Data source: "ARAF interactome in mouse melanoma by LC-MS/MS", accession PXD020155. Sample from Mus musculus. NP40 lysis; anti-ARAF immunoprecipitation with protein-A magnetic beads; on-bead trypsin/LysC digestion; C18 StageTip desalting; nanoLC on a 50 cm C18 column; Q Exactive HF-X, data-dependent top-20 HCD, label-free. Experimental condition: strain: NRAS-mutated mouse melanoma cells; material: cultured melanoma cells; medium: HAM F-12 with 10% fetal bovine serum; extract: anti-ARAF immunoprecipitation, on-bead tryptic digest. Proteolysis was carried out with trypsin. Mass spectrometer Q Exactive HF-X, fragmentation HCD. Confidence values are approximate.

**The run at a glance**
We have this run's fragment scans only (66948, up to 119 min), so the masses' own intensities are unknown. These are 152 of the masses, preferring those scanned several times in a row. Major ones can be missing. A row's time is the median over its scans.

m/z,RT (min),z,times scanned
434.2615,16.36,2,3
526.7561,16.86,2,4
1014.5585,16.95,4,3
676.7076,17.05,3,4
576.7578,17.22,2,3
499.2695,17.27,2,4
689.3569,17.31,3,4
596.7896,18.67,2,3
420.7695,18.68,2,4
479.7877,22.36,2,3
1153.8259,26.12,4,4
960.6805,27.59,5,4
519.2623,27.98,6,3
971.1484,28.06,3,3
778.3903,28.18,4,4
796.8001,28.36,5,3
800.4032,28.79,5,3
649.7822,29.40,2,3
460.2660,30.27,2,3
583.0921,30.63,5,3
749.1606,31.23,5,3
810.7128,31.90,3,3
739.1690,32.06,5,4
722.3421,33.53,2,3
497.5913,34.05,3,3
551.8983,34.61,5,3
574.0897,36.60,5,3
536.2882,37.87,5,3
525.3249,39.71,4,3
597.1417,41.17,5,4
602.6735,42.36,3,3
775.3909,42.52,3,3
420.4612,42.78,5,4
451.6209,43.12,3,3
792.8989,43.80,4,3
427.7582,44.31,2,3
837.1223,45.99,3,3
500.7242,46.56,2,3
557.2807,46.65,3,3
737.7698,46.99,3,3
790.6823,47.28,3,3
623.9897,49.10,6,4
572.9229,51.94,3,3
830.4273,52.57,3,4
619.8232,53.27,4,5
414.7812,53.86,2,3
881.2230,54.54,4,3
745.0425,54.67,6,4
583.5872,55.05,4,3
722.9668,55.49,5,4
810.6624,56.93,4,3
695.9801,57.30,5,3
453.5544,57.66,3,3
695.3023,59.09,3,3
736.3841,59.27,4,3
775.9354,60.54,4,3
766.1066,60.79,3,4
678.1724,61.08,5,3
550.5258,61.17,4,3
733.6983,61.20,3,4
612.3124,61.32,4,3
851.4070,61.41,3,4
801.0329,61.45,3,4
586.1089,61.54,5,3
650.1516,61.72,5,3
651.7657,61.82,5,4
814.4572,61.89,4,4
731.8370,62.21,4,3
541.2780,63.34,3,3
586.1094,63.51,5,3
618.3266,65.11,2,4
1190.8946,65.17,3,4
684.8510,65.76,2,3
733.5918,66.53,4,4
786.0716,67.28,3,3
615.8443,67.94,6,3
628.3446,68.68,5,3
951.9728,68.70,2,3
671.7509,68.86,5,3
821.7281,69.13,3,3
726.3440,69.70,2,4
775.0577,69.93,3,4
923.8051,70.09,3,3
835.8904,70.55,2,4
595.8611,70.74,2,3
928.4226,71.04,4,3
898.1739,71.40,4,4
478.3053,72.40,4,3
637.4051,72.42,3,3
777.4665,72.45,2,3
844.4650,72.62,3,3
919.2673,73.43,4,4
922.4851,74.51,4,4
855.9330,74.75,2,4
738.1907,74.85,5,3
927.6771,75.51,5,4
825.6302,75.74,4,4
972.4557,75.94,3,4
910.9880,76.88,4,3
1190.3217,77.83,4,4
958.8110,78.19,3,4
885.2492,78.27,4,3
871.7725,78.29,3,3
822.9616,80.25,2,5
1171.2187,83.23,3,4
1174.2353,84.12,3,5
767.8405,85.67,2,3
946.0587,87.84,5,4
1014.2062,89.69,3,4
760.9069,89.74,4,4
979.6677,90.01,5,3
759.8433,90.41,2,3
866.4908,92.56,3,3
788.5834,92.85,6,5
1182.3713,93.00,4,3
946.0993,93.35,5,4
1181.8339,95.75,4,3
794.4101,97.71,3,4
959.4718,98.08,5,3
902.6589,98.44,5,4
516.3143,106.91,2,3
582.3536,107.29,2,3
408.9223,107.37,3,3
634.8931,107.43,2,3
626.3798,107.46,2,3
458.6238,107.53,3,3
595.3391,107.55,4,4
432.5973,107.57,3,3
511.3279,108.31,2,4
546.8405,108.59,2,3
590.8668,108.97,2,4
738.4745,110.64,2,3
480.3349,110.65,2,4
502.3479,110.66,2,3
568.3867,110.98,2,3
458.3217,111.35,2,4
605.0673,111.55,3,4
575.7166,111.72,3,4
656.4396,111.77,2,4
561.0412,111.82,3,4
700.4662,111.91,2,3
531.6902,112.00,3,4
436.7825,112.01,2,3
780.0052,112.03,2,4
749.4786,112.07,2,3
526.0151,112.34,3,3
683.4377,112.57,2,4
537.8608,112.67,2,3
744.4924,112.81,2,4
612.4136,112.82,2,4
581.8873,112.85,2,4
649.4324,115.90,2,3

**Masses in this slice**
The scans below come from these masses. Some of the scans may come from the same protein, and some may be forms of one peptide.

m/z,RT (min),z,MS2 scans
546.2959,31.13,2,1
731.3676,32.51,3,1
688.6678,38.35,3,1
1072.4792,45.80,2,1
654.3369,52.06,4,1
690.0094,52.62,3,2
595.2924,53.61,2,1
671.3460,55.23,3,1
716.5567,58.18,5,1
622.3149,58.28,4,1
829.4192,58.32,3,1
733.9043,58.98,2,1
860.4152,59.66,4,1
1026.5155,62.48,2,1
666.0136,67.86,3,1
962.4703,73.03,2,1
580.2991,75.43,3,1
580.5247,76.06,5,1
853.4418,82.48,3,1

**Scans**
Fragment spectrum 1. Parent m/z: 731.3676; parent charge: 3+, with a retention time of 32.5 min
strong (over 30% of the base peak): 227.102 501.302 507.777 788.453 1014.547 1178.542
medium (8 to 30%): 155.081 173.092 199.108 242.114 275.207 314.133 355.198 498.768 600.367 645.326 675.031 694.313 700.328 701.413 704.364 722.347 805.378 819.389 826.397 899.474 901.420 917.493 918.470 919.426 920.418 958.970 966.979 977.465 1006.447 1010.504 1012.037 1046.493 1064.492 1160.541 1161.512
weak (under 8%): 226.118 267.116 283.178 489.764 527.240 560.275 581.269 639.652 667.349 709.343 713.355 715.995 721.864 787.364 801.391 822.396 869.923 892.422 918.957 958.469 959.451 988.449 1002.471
Fragment assignments: {"275.21": "y2", "501.30": "y4", "600.37": "y5", "701.41": "y6", "788.45": "y7", "917.49": "y8", "1014.55": "y9", "507.78": "y9++", "801.39": "y15++", "869.92": "y16++", "918.47": "y17++", "966.98": "y18++", "1010.50": "y19++", "173.09": "b2", "704.36": "b7", "819.39": "b8", "977.47": "b10", "1064.49": "b11", "1178.54": "b12", "959.45": "b19++", "899.47": "y8-H2O", "498.77": "y9-H2O++", "958.47": "y18-NH3++", "155.08": "b2-H2O", "242.11": "b3-H2O", "1046.49": "b11-H2O", "1160.54": "b12-H2O", "1161.51": "b12-NH3", "581.27": "b12-NH3++", "694.31": "b14-NH3++", "199.11": "int. PE-CO", "227.10": "int. PE", "314.13": "int. PES", "355.20": "int. PEK", "958.97": "y18-NH3++ isotope"}
Leading candidate: ATSPPHLDGTSNPESTVPEKK
ID confidence: 99%
Also possible: none

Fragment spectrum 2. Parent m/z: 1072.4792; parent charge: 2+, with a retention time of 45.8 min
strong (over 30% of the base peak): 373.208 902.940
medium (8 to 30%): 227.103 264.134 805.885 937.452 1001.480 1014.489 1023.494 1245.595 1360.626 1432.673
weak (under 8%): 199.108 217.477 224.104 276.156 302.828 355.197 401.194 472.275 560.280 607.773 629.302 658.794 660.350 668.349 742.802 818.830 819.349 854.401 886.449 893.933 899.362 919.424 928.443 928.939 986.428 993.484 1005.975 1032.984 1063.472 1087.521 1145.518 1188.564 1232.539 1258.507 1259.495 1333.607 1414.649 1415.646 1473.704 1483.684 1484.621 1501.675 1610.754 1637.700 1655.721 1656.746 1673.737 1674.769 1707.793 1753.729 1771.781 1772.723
Fragment assignments: {"276.16": "y2", "373.21": "y3", "472.28": "y4", "660.35": "y6", "886.45": "y8", "1087.52": "y10", "1188.56": "y11", "1245.60": "y12", "1360.63": "y13", "1473.70": "y14", "1610.75": "y15", "805.89": "y15++", "1707.79": "y16", "854.40": "y16++", "902.94": "y17++", "986.43": "y18++", "899.36": "b8", "1258.51": "b12", "1484.62": "b14", "742.80": "b14++", "1771.78": "b17", "355.20": "y3-H2O", "893.93": "y17-H2O++", "937.45": "y18-H3PO4++", "629.30": "b13-H3PO4++", "1753.73": "b17-H2O", "1023.49": "precursor-H3PO4++", "1063.47": "precursor-H2O++", "199.11": "int. PE-CO", "227.10": "int. PE", "560.28": "int. PPHLD"}
Leading candidate: ATS[Phospho]PPHLDGTSNPESTVPEK
ID confidence: 99%
Also possible: none

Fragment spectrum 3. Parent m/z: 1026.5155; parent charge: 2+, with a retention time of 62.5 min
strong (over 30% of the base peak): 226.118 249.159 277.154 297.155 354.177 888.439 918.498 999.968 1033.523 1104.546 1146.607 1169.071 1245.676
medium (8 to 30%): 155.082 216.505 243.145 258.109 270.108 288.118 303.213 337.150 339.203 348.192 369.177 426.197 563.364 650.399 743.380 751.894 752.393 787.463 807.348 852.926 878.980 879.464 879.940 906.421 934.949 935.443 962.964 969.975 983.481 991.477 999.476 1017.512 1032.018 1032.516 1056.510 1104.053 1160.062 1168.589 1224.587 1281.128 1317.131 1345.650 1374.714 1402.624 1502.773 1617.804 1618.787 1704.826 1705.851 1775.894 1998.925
Fragment assignments: {"303.21": "y2", "563.36": "y4", "650.40": "y5", "787.46": "y6", "918.50": "y7", "1033.52": "y8", "1146.61": "y9", "1245.68": "y10", "1374.71": "y11", "1502.77": "y12", "751.89": "y12++", "1617.80": "y13", "1704.83": "y14", "852.93": "y14++", "1775.89": "y15", "888.44": "y15++", "969.98": "y16++", "277.15": "b2", "348.19": "b3", "807.35": "b7", "906.42": "b8", "1402.62": "b12", "743.38": "y12-NH3++", "879.94": "y15-NH3++", "249.16": "a2", "1017.51": "precursor-H2O++", "258.11": "int. QE", "752.39": "y12++ isotope"}
Leading candidate: LYASDQEVLDMHSFLRK
ID confidence: 99%
Also possible: none

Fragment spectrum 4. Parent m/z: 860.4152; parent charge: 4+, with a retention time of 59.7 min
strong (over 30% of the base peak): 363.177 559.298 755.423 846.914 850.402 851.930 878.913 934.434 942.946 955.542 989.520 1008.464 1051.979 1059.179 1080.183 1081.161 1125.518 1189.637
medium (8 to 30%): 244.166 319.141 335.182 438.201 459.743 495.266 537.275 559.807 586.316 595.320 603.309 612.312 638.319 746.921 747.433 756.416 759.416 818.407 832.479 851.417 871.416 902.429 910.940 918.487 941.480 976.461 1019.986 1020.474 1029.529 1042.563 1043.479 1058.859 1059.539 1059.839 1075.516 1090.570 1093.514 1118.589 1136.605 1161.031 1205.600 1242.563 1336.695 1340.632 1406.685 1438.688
Fragment assignments: {"438.20": "y4", "537.28": "y5", "638.32": "y6", "850.40": "y15++", "878.91": "y16++", "942.95": "y17++", "1008.46": "y18++", "1051.98": "y19++", "1125.52": "y20++", "1161.03": "y21++", "1242.56": "y22++", "1340.63": "y24++", "1438.69": "y26++", "1080.18": "y30+++", "759.42": "b8", "955.54": "b10", "1118.59": "b11", "559.81": "b11++", "1189.64": "b12", "595.32": "b12++", "1336.70": "b13", "363.18": "y3-H2O", "818.41": "y15-CH4SO++", "846.91": "y16-CH4SO++", "910.94": "y17-CH4SO++", "976.46": "y18-CH4SO++", "1019.99": "y19-CH4SO++", "1043.48": "y19-NH3++", "1093.51": "y20-CH4SO++", "1406.69": "y26-CH4SO++", "586.32": "b12-H2O++", "559.30": "int. PGAHPV"}
Leading candidate: TVPGAHPVPVYAFSMQGPTYREEASQTVGSM[Oxidation]K
ID confidence: 90%
Also possible: none

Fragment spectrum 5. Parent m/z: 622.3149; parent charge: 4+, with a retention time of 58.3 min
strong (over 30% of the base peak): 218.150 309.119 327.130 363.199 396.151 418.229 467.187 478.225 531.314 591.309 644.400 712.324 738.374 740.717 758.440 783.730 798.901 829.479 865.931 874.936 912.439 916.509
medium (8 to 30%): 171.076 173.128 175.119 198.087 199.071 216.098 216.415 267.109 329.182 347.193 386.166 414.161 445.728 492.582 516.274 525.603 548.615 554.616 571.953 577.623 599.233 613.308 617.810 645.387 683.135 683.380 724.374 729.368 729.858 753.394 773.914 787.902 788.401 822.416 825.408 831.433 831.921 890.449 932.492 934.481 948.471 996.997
Fragment assignments: {"175.12": "y1", "363.20": "y3", "478.23": "y4", "738.37": "y6", "825.41": "y7", "912.44": "y8", "798.90": "y14++", "997.00": "y18++", "740.72": "y20+++", "783.73": "y21+++", "267.11": "b2", "591.31": "b5", "890.45": "b8", "445.73": "b8++", "492.58": "b13+++", "787.90": "b14++", "525.60": "b14+++", "831.43": "b15++", "554.62": "b15+++", "874.94": "b16++", "948.47": "b17++", "729.37": "b13-H2O++", "729.86": "b13-NH3++", "822.42": "b15-H2O++", "865.93": "b16-H2O++", "617.81": "precursor-H2O++++", "788.40": "b14++ isotope"}
Leading candidate: HEARPLADLRDNSVSSFLDSTR
ID confidence: 99%
Also possible: none

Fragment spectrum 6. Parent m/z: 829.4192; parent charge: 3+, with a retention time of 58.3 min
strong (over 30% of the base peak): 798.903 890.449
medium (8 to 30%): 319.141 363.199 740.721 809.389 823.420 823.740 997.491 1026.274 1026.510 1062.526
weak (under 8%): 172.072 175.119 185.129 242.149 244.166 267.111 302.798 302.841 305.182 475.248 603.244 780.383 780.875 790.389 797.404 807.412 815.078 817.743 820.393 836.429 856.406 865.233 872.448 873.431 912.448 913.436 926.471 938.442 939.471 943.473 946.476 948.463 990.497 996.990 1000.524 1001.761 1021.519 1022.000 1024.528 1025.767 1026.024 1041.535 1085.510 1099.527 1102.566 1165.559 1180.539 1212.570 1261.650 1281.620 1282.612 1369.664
Same neutral mass as scan 5, in a different charge state and at about the same time. Recurring here: that scan's b8, b17++, y1, y3, y8, y14++, y18++ and y20+++.
Fragment assignments: {"175.12": "y1", "363.20": "y3", "912.45": "y8", "1212.57": "y11", "798.90": "y14++", "856.41": "y15++", "996.99": "y18++", "740.72": "y20+++", "267.11": "b2", "890.45": "b8", "948.46": "b17++", "1062.53": "b19++", "807.41": "y7-H2O", "790.39": "y14-NH3++", "872.45": "b8-H2O", "873.43": "b8-NH3", "939.47": "b17-H2O++", "823.42": "precursor-H2O+++", "823.74": "precursor-NH3+++", "185.13": "int. LA", "997.49": "y18++ isotope"}
Leading candidate: HEARPLADLRDNSVSSFLDSTR
ID confidence: 90%
Also possible: none

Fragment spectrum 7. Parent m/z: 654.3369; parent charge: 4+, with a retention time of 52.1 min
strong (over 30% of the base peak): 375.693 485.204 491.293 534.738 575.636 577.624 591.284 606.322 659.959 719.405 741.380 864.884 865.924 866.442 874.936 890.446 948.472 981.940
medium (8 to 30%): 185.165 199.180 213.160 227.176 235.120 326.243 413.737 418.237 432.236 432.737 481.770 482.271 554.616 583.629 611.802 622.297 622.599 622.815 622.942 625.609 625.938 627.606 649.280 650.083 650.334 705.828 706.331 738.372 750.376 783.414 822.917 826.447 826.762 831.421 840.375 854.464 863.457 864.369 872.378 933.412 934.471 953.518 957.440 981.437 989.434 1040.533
Against scan 6, this peptide measures about 128.08 Da heavier. The peaks in common include that scan's b8 and b17++. Moved by the same mass, divided by the ion's charge: scan 6's y3 to 491.29 (y4 here), y8 to 1040.53 (y9 here), y20+++ to 783.41 (y21+++ here).
Fragment assignments: {"491.29": "y4", "606.32": "y5", "719.41": "y6", "1040.53": "y9", "575.64": "y15+++", "783.41": "y21+++", "890.45": "b8", "738.37": "b13++", "831.42": "b15++", "554.62": "b15+++", "874.94": "b16++", "583.63": "b16+++", "948.47": "b17++", "865.92": "b16-H2O++", "650.08": "precursor-NH3++++", "650.33": "precursor-NH3++++ isotope"}
Leading candidate: HEARPLADLRDNSVSSFLDSTRK
ID confidence: 90%
Also possible: none

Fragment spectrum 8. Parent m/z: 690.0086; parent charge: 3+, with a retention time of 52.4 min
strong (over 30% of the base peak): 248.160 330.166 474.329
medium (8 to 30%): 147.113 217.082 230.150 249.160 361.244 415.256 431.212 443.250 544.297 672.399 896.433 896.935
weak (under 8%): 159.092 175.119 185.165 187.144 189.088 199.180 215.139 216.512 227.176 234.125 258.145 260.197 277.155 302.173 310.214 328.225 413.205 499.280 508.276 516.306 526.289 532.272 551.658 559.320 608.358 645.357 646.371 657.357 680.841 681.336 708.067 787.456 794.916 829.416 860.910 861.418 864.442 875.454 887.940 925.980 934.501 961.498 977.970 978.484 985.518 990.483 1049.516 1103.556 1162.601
Relative to scan 3, the neutral mass is about 15.99 Da heavier. Shared peaks include scan 3's b2 and y6. Shifted by that mass, divided by the ion's charge: scan 3's y7 to 934.50, y8 to 1049.52, y9 to 1162.60, y14++ to 860.91, y15++ to 896.43.
Fragment assignments: {"147.11": "y1", "787.46": "y6", "934.50": "y7", "1049.52": "y8", "1162.60": "y9", "860.91": "y14++", "896.43": "y15++", "977.97": "y16++", "277.16": "b2", "985.52": "y8-CH4SO", "864.44": "y15-CH4SO++", "249.16": "a2", "861.42": "y14++ isotope", "896.94": "y15++ isotope"}
Leading candidate: LYASDQEVLDM[Oxidation]HSFLRK
ID confidence: 90%
Also possible: none

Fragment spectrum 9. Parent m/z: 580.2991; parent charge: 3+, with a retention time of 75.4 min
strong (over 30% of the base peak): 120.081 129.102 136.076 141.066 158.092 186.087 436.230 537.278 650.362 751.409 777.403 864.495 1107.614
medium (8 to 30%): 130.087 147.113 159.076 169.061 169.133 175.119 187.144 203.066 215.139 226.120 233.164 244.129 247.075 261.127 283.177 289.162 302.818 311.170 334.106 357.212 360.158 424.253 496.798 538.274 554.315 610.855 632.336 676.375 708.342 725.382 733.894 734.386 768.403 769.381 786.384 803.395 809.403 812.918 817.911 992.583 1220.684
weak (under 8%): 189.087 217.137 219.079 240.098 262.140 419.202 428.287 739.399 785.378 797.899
Fragment assignments: {"175.12": "y1", "289.16": "y2", "436.23": "y3", "537.28": "y4", "650.36": "y5", "751.41": "y6", "864.50": "y7", "992.58": "y8", "496.80": "y8++", "1107.61": "y9", "554.32": "y9++", "610.86": "y10++", "676.38": "y11++", "733.89": "y12++", "777.40": "y13++", "812.92": "y14++", "186.09": "b2", "419.20": "y3-NH3", "734.39": "y6-NH3", "768.40": "y13-H2O++", "169.06": "b2-NH3", "158.09": "a2", "141.07": "int. AS-H2O", "159.08": "int. AS", "187.14": "int. LT-CO", "203.07": "int. SD", "215.14": "int. LT", "219.08": "int. DM-CO", "244.13": "int. DK", "247.08": "int. DM", "334.11": "int. SDM", "357.21": "int. IDK", "360.16": "int. DMI", "120.08": "immonium F"}
Leading candidate: NASDMIDKLTLTFNR
ID confidence: 99%
Also possible: none

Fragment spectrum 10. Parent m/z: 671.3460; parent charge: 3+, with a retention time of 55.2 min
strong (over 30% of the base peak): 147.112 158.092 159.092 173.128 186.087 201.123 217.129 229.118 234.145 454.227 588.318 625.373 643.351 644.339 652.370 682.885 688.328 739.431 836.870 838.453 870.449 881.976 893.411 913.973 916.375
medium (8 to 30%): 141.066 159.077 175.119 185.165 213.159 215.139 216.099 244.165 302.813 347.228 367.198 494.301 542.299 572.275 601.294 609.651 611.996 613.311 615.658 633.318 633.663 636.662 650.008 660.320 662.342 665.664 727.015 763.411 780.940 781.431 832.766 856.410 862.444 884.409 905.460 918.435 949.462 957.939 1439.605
Relative to scan 9, the neutral mass is about 273.14 Da heavier. Recurring here: scan 9's b2 and y1. Shifted by that mass, divided by the ion's charge: scan 9's y12++ to 870.45 (y14++ here), y13++ to 913.97 (y15++ here).
Fragment assignments: {"175.12": "y1", "625.37": "y10++", "682.89": "y11++", "739.43": "y12++", "870.45": "y14++", "913.97": "y15++", "609.65": "y15+++", "186.09": "b2", "838.45": "y14-CH4SO++", "881.98": "y15-CH4SO++", "905.46": "y15-NH3++", "601.29": "b11-NH3++", "158.09": "a2", "650.01": "precursor-CH4SO+++", "665.66": "precursor-NH3+++"}
Leading candidate: NASDM[Oxidation]IDKLTLTFNRTR
ID confidence: 90%
Also possible: none

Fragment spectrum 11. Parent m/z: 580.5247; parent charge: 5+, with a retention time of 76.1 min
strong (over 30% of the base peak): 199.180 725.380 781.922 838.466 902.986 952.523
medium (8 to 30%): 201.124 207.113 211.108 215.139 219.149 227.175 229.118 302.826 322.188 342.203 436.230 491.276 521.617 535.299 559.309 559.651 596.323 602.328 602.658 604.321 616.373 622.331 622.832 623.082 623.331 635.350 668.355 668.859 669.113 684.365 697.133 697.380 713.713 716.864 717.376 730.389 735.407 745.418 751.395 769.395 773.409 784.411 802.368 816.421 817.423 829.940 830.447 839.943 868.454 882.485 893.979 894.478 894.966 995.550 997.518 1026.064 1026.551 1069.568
Fragment assignments: {"668.36": "y11++", "725.38": "y12++", "781.92": "y13++", "521.62": "y13+++", "838.47": "y14++", "559.31": "y14+++", "902.99": "y15++", "602.33": "y15+++", "952.52": "y16++", "635.35": "y16+++", "1026.06": "y17++", "684.37": "y17+++", "1069.57": "y18++", "784.41": "y20+++", "227.18": "b2", "995.55": "b9", "716.86": "y12-NH3++", "773.41": "y13-NH3++", "829.94": "y14-NH3++", "893.98": "y15-H2O++", "894.48": "y15-NH3++", "199.18": "a2", "201.12": "int. VE-CO", "211.11": "int. VE-H2O", "229.12": "int. VE", "322.19": "int. ALH", "342.20": "int. VEL", "436.23": "int. ALHN", "602.66": "y15+++ isotope", "830.45": "y14-NH3++ isotope"}
Leading candidate: LLALHNVSFVELLNAYRTNRQEGLK
ID confidence: 90%
Also possible: none

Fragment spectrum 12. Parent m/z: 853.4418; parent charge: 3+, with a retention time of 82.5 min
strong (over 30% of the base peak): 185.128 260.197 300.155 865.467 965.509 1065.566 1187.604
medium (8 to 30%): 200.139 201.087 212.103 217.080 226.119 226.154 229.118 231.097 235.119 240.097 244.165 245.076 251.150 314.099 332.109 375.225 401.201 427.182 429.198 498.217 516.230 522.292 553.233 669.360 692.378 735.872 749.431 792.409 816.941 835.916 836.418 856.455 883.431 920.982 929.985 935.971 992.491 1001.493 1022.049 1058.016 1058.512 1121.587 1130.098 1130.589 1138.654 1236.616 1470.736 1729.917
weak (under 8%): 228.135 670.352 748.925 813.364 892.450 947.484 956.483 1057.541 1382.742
Fragment assignments: {"260.20": "y2", "375.23": "y3", "522.29": "y4", "669.36": "y5", "1138.65": "y9", "1382.74": "y11", "816.94": "y13++", "1729.92": "y14", "865.47": "y14++", "929.99": "y15++", "965.51": "y16++", "1022.05": "y17++", "1065.57": "y18++", "1187.60": "y20++", "185.13": "b2", "300.16": "b3", "429.20": "b4", "516.23": "b5", "856.46": "y14-H2O++", "920.98": "y15-H2O++", "498.22": "b5-H2O", "401.20": "a4", "201.09": "int. AE", "217.08": "int. ES", "229.12": "int. LD", "235.12": "int. PH", "245.08": "int. DE", "251.15": "int. HL", "314.10": "int. DES-H2O", "332.11": "int. DES"}
Leading candidate: ALDESLAEPHLEDRTLVFFDLK
ID confidence: 99%
Also possible: none

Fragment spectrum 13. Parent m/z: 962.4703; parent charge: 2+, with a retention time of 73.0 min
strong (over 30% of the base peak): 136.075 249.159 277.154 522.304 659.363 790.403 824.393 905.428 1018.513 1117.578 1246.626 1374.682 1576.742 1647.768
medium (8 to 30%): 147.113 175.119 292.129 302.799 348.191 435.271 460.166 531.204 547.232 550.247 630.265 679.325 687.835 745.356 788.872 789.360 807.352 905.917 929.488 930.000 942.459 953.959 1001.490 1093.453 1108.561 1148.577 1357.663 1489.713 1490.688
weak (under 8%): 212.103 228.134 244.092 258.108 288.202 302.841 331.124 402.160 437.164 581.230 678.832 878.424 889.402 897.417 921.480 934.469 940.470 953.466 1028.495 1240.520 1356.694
Against scan 3, this peptide measures about 128.09 Da lighter. Shared peaks include that scan's b2, b3 and b7. Shifted by that mass: that scan's y2 to 175.12 (y1 here), y4 to 435.27 (y3 here), y5 to 522.30 (y4 here), y6 to 659.36 (y5 here), y7 to 790.40 (y6 here).
Fragment assignments: {"175.12": "y1", "288.20": "y2", "435.27": "y3", "522.30": "y4", "659.36": "y5", "790.40": "y6", "905.43": "y7", "1018.51": "y8", "1117.58": "y9", "1246.63": "y10", "1374.68": "y11", "1489.71": "y12", "745.36": "y12++", "1576.74": "y13", "788.87": "y13++", "1647.77": "y14", "824.39": "y14++", "905.92": "y15++", "277.15": "b2", "348.19": "b3", "550.25": "b5", "807.35": "b7", "1357.66": "y11-NH3", "678.83": "y11-H2O++", "679.33": "y11-NH3++", "897.42": "y15-NH3++", "889.40": "b8-NH3", "1001.49": "b9-H2O", "249.16": "a2", "953.47": "precursor-H2O++", "953.96": "precursor-NH3++", "244.09": "int. DQ", "258.11": "int. QE", "331.12": "int. SDQ", "402.16": "int. ASDQ", "437.16": "int. YASD", "460.17": "int. SDQE", "136.08": "immonium Y"}
Leading candidate: LYASDQEVLDMHSFLR
ID confidence: 99%
Also possible: none

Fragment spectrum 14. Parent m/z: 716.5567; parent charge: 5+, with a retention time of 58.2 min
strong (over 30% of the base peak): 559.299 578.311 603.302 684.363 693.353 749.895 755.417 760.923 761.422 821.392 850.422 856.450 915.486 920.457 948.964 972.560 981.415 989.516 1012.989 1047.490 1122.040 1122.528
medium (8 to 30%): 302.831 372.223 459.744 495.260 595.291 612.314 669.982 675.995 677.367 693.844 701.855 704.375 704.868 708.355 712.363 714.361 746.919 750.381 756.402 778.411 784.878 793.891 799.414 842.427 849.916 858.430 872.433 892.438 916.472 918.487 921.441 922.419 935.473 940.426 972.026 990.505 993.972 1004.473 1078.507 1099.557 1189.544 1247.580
Compared with scan 4, the neutral mass is about 140.12 Da heavier. Shifted by that mass, divided by the ion's charge: that scan's y4 to 578.31 (y5 here), y15++ to 920.46 (y16++ here), y16++ to 948.96 (y17++ here), y17++ to 1012.99 (y18++ here), y18++ to 1078.51 (y19++ here).
Fragment assignments: {"578.31": "y5", "677.37": "y6", "778.41": "y7", "302.83": "y8+++", "821.39": "y14++", "920.46": "y16++", "948.96": "y17++", "1012.99": "y18++", "1078.51": "y19++", "1122.04": "y20++", "856.45": "b9", "712.36": "b14++", "1004.47": "y18-NH3++", "559.30": "int. PGAHPV"}
Leading candidate: TVPGAHPVPVYAFSMQGPTYREEASQTVGSMKR
ID confidence: 90%
Also possible: none

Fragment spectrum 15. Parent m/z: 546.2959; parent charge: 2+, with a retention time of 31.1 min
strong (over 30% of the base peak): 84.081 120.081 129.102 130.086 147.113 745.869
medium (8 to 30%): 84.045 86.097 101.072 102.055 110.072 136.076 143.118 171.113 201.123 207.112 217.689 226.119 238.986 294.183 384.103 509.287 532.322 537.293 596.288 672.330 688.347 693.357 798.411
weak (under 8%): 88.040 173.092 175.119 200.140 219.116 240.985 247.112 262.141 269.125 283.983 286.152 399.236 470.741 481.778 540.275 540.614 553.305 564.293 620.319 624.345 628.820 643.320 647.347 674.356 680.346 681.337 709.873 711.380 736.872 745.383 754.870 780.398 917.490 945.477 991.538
Fragment assignments: {"147.11": "y1", "294.18": "y2", "693.36": "y7", "481.78": "y9++", "286.15": "b2", "399.24": "b3", "553.31": "b5", "624.35": "b6", "711.38": "b7", "798.41": "b8", "945.48": "b9", "129.10": "y1-H2O", "130.09": "y1-NH3", "269.13": "b2-NH3", "780.40": "b8-H2O", "102.06": "a1", "917.49": "a9", "537.29": "precursor-H2O++", "226.12": "int. PGA", "84.05": "immonium E-H2O", "84.08": "immonium K-NH3", "86.10": "immonium L/I", "120.08": "immonium F"}
Leading candidate: ERIPGASSFK
ID confidence: 99%
Also possible: none

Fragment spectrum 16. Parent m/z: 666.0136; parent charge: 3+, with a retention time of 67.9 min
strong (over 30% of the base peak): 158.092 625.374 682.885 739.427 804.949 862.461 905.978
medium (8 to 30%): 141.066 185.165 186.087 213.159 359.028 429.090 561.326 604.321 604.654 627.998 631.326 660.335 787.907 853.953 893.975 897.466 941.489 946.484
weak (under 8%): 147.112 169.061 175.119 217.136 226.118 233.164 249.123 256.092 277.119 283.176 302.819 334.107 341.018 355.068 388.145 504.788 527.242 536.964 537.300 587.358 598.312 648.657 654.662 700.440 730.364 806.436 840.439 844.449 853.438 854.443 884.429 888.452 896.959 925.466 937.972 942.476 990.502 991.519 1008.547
Relative to scan 10, this peptide measures about 16.00 Da lighter. Recurring here: scan 10's b2, y1, y10++, y11++ and y12++. Moved by the same mass, divided by the ion's charge: scan 10's y14++ to 862.46, y15++ to 905.98, y15+++ to 604.32.
Fragment assignments: {"175.12": "y1", "1008.55": "y8", "504.79": "y8++", "561.33": "y9++", "625.37": "y10++", "682.89": "y11++", "739.43": "y12++", "804.95": "y13++", "862.46": "y14++", "905.98": "y15++", "604.32": "y15+++", "941.49": "y16++", "628.00": "y16+++", "186.09": "b2", "388.15": "b4", "853.95": "y14-NH3++", "897.47": "y15-NH3++", "169.06": "b2-NH3", "256.09": "b3-NH3", "158.09": "a2", "660.34": "precursor-NH3+++", "249.12": "int. TF", "334.11": "int. SDM", "604.65": "y15+++ isotope"}
Leading candidate: NASDMIDKLTLTFNRTR
ID confidence: 99%
Also possible: none

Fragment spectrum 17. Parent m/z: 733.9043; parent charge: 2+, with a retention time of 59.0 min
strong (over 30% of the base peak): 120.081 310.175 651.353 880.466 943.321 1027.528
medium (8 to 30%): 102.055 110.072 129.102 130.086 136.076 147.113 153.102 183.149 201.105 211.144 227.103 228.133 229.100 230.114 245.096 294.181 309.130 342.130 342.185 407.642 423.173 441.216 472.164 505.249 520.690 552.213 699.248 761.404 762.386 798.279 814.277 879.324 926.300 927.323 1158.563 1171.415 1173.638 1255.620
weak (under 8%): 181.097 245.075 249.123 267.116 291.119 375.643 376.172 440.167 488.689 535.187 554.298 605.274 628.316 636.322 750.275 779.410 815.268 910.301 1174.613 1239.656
Fragment assignments: {"147.11": "y1", "294.18": "y2", "1239.66": "y10", "228.13": "b2", "1173.64": "b10", "129.10": "y1-H2O", "130.09": "y1-NH3", "102.06": "immonium E", "120.08": "immonium F"}
Leading candidate: VQLLTRGFEEFK
ID confidence: 90%
Also possible: none

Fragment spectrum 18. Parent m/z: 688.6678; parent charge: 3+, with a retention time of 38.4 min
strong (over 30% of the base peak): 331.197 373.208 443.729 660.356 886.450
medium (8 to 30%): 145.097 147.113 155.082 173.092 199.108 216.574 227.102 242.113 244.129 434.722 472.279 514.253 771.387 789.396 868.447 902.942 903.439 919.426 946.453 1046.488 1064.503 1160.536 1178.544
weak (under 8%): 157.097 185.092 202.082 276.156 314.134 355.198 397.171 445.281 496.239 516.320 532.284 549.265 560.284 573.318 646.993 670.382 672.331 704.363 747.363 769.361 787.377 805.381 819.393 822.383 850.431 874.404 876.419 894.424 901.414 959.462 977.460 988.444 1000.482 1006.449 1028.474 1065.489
Compared with scan 2, this peptide measures about 79.96 Da lighter. Recurring here: that scan's y2, y3, y4, y6, y8 and y17++. Shifted by that mass, divided by the ion's charge: that scan's b8 to 819.39, b12 to 1178.54, y18++ to 946.45.
Fragment assignments: {"147.11": "y1", "276.16": "y2", "373.21": "y3", "472.28": "y4", "573.32": "y5", "660.36": "y6", "789.40": "y7", "886.45": "y8", "443.73": "y8++", "1000.48": "y9", "902.94": "y17++", "946.45": "y18++", "173.09": "b2", "704.36": "b7", "819.39": "b8", "876.42": "b9", "977.46": "b10", "1064.50": "b11", "1178.54": "b12", "355.20": "y3-H2O", "771.39": "y7-H2O", "868.45": "y8-H2O", "434.72": "y8-H2O++", "894.42": "y17-NH3++", "155.08": "b2-H2O", "242.11": "b3-H2O", "1046.49": "b11-H2O", "1160.54": "b12-H2O", "145.10": "a2", "157.10": "int. SP-CO", "185.09": "int. SP", "199.11": "int. PE-CO", "202.08": "int. SN", "227.10": "int. PE", "314.13": "int. PES", "514.25": "int. PESTV", "560.28": "int. PPHLD", "903.44": "y17++ isotope"}
Leading candidate: ATSPPHLDGTSNPESTVPEK
ID confidence: 99%
Also possible: none

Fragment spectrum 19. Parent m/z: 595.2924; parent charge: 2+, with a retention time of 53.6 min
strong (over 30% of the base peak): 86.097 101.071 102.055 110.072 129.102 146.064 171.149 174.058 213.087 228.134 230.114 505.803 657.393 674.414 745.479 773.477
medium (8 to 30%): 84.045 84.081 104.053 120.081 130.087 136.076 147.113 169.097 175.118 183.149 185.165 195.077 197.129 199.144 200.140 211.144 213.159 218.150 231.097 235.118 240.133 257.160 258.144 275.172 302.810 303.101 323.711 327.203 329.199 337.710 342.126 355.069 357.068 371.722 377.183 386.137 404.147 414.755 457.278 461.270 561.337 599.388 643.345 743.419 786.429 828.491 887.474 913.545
Fragment assignments: {"147.11": "y1", "275.17": "y2", "461.27": "y4", "657.39": "y6", "329.20": "y6++", "786.43": "y7", "887.47": "y8", "174.06": "b1", "303.10": "b2", "404.15": "b3", "129.10": "y1-H2O", "130.09": "y1-NH3", "257.16": "y2-H2O", "258.14": "y2-NH3", "386.14": "b3-H2O", "146.06": "a1", "84.05": "immonium E-H2O", "84.08": "immonium K-NH3", "101.07": "immonium Q", "102.06": "immonium E", "104.05": "immonium M"}
Leading candidate: [Acetyl]-METEPVSVQK
ID confidence: 99%
Also possible: none
Likely interfering peptide: GLLRPHVPPAAITTLAR [z=3] - y1 175.12, y5 561.34, y6 674.41, b7 773.48, y9 913.55

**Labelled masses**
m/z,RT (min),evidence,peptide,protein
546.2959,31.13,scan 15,ERIPGASSFK,Pml
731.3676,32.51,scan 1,ATSPPHLDGTSNPESTVPEKK,Pml
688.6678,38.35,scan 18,ATSPPHLDGTSNPESTVPEK,Pml
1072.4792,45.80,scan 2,ATS[Phospho]PPHLDGTSNPESTVPEK,Pml
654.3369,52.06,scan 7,HEARPLADLRDNSVSSFLDSTRK,Pml
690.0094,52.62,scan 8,LYASDQEVLDM[Oxidation]HSFLRK,Pml
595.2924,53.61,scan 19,[Acetyl]-METEPVSVQK,Pml
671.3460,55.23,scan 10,NASDM[Oxidation]IDKLTLTFNRTR,Atp5f1c
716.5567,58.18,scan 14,TVPGAHPVPVYAFSMQGPTYREEASQTVGSMKR,Pml
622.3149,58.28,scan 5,HEARPLADLRDNSVSSFLDSTR,Pml
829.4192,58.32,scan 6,HEARPLADLRDNSVSSFLDSTR,Pml
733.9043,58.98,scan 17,VQLLTRGFEEFK,Pml
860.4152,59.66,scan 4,TVPGAHPVPVYAFSMQGPTYREEASQTVGSM[Oxidation]K,Pml
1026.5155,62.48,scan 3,LYASDQEVLDMHSFLRK,Pml
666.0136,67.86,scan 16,NASDMIDKLTLTFNRTR,Atp5f1c
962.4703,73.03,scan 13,LYASDQEVLDMHSFLR,Pml
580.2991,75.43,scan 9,NASDMIDKLTLTFNR,Atp5f1c
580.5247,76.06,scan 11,LLALHNVSFVELLNAYRTNRQEGLK,Pml
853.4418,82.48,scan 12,ALDESLAEPHLEDRTLVFFDLK,Pml

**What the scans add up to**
- Scans 1, 2, 3, 4, 5, 6, 7, 8, 11, 12, 13, 14, 15, 17, 18 and 19: 13 peptides of Protein PML (Pml, Q60953). These scans cover residues 1-10, 166-188, 342-358, 373-384, 455-487, 526-546, 605-626, 725-734 and 806-830 of its 885 residues.
- Scans 9, 10 and 16: 2 peptides of ATP synthase F(1) complex subunit gamma, mitochondrial (Atp5f1c, Q91VR2). These scans cover residues 263-279 of its 298 residues.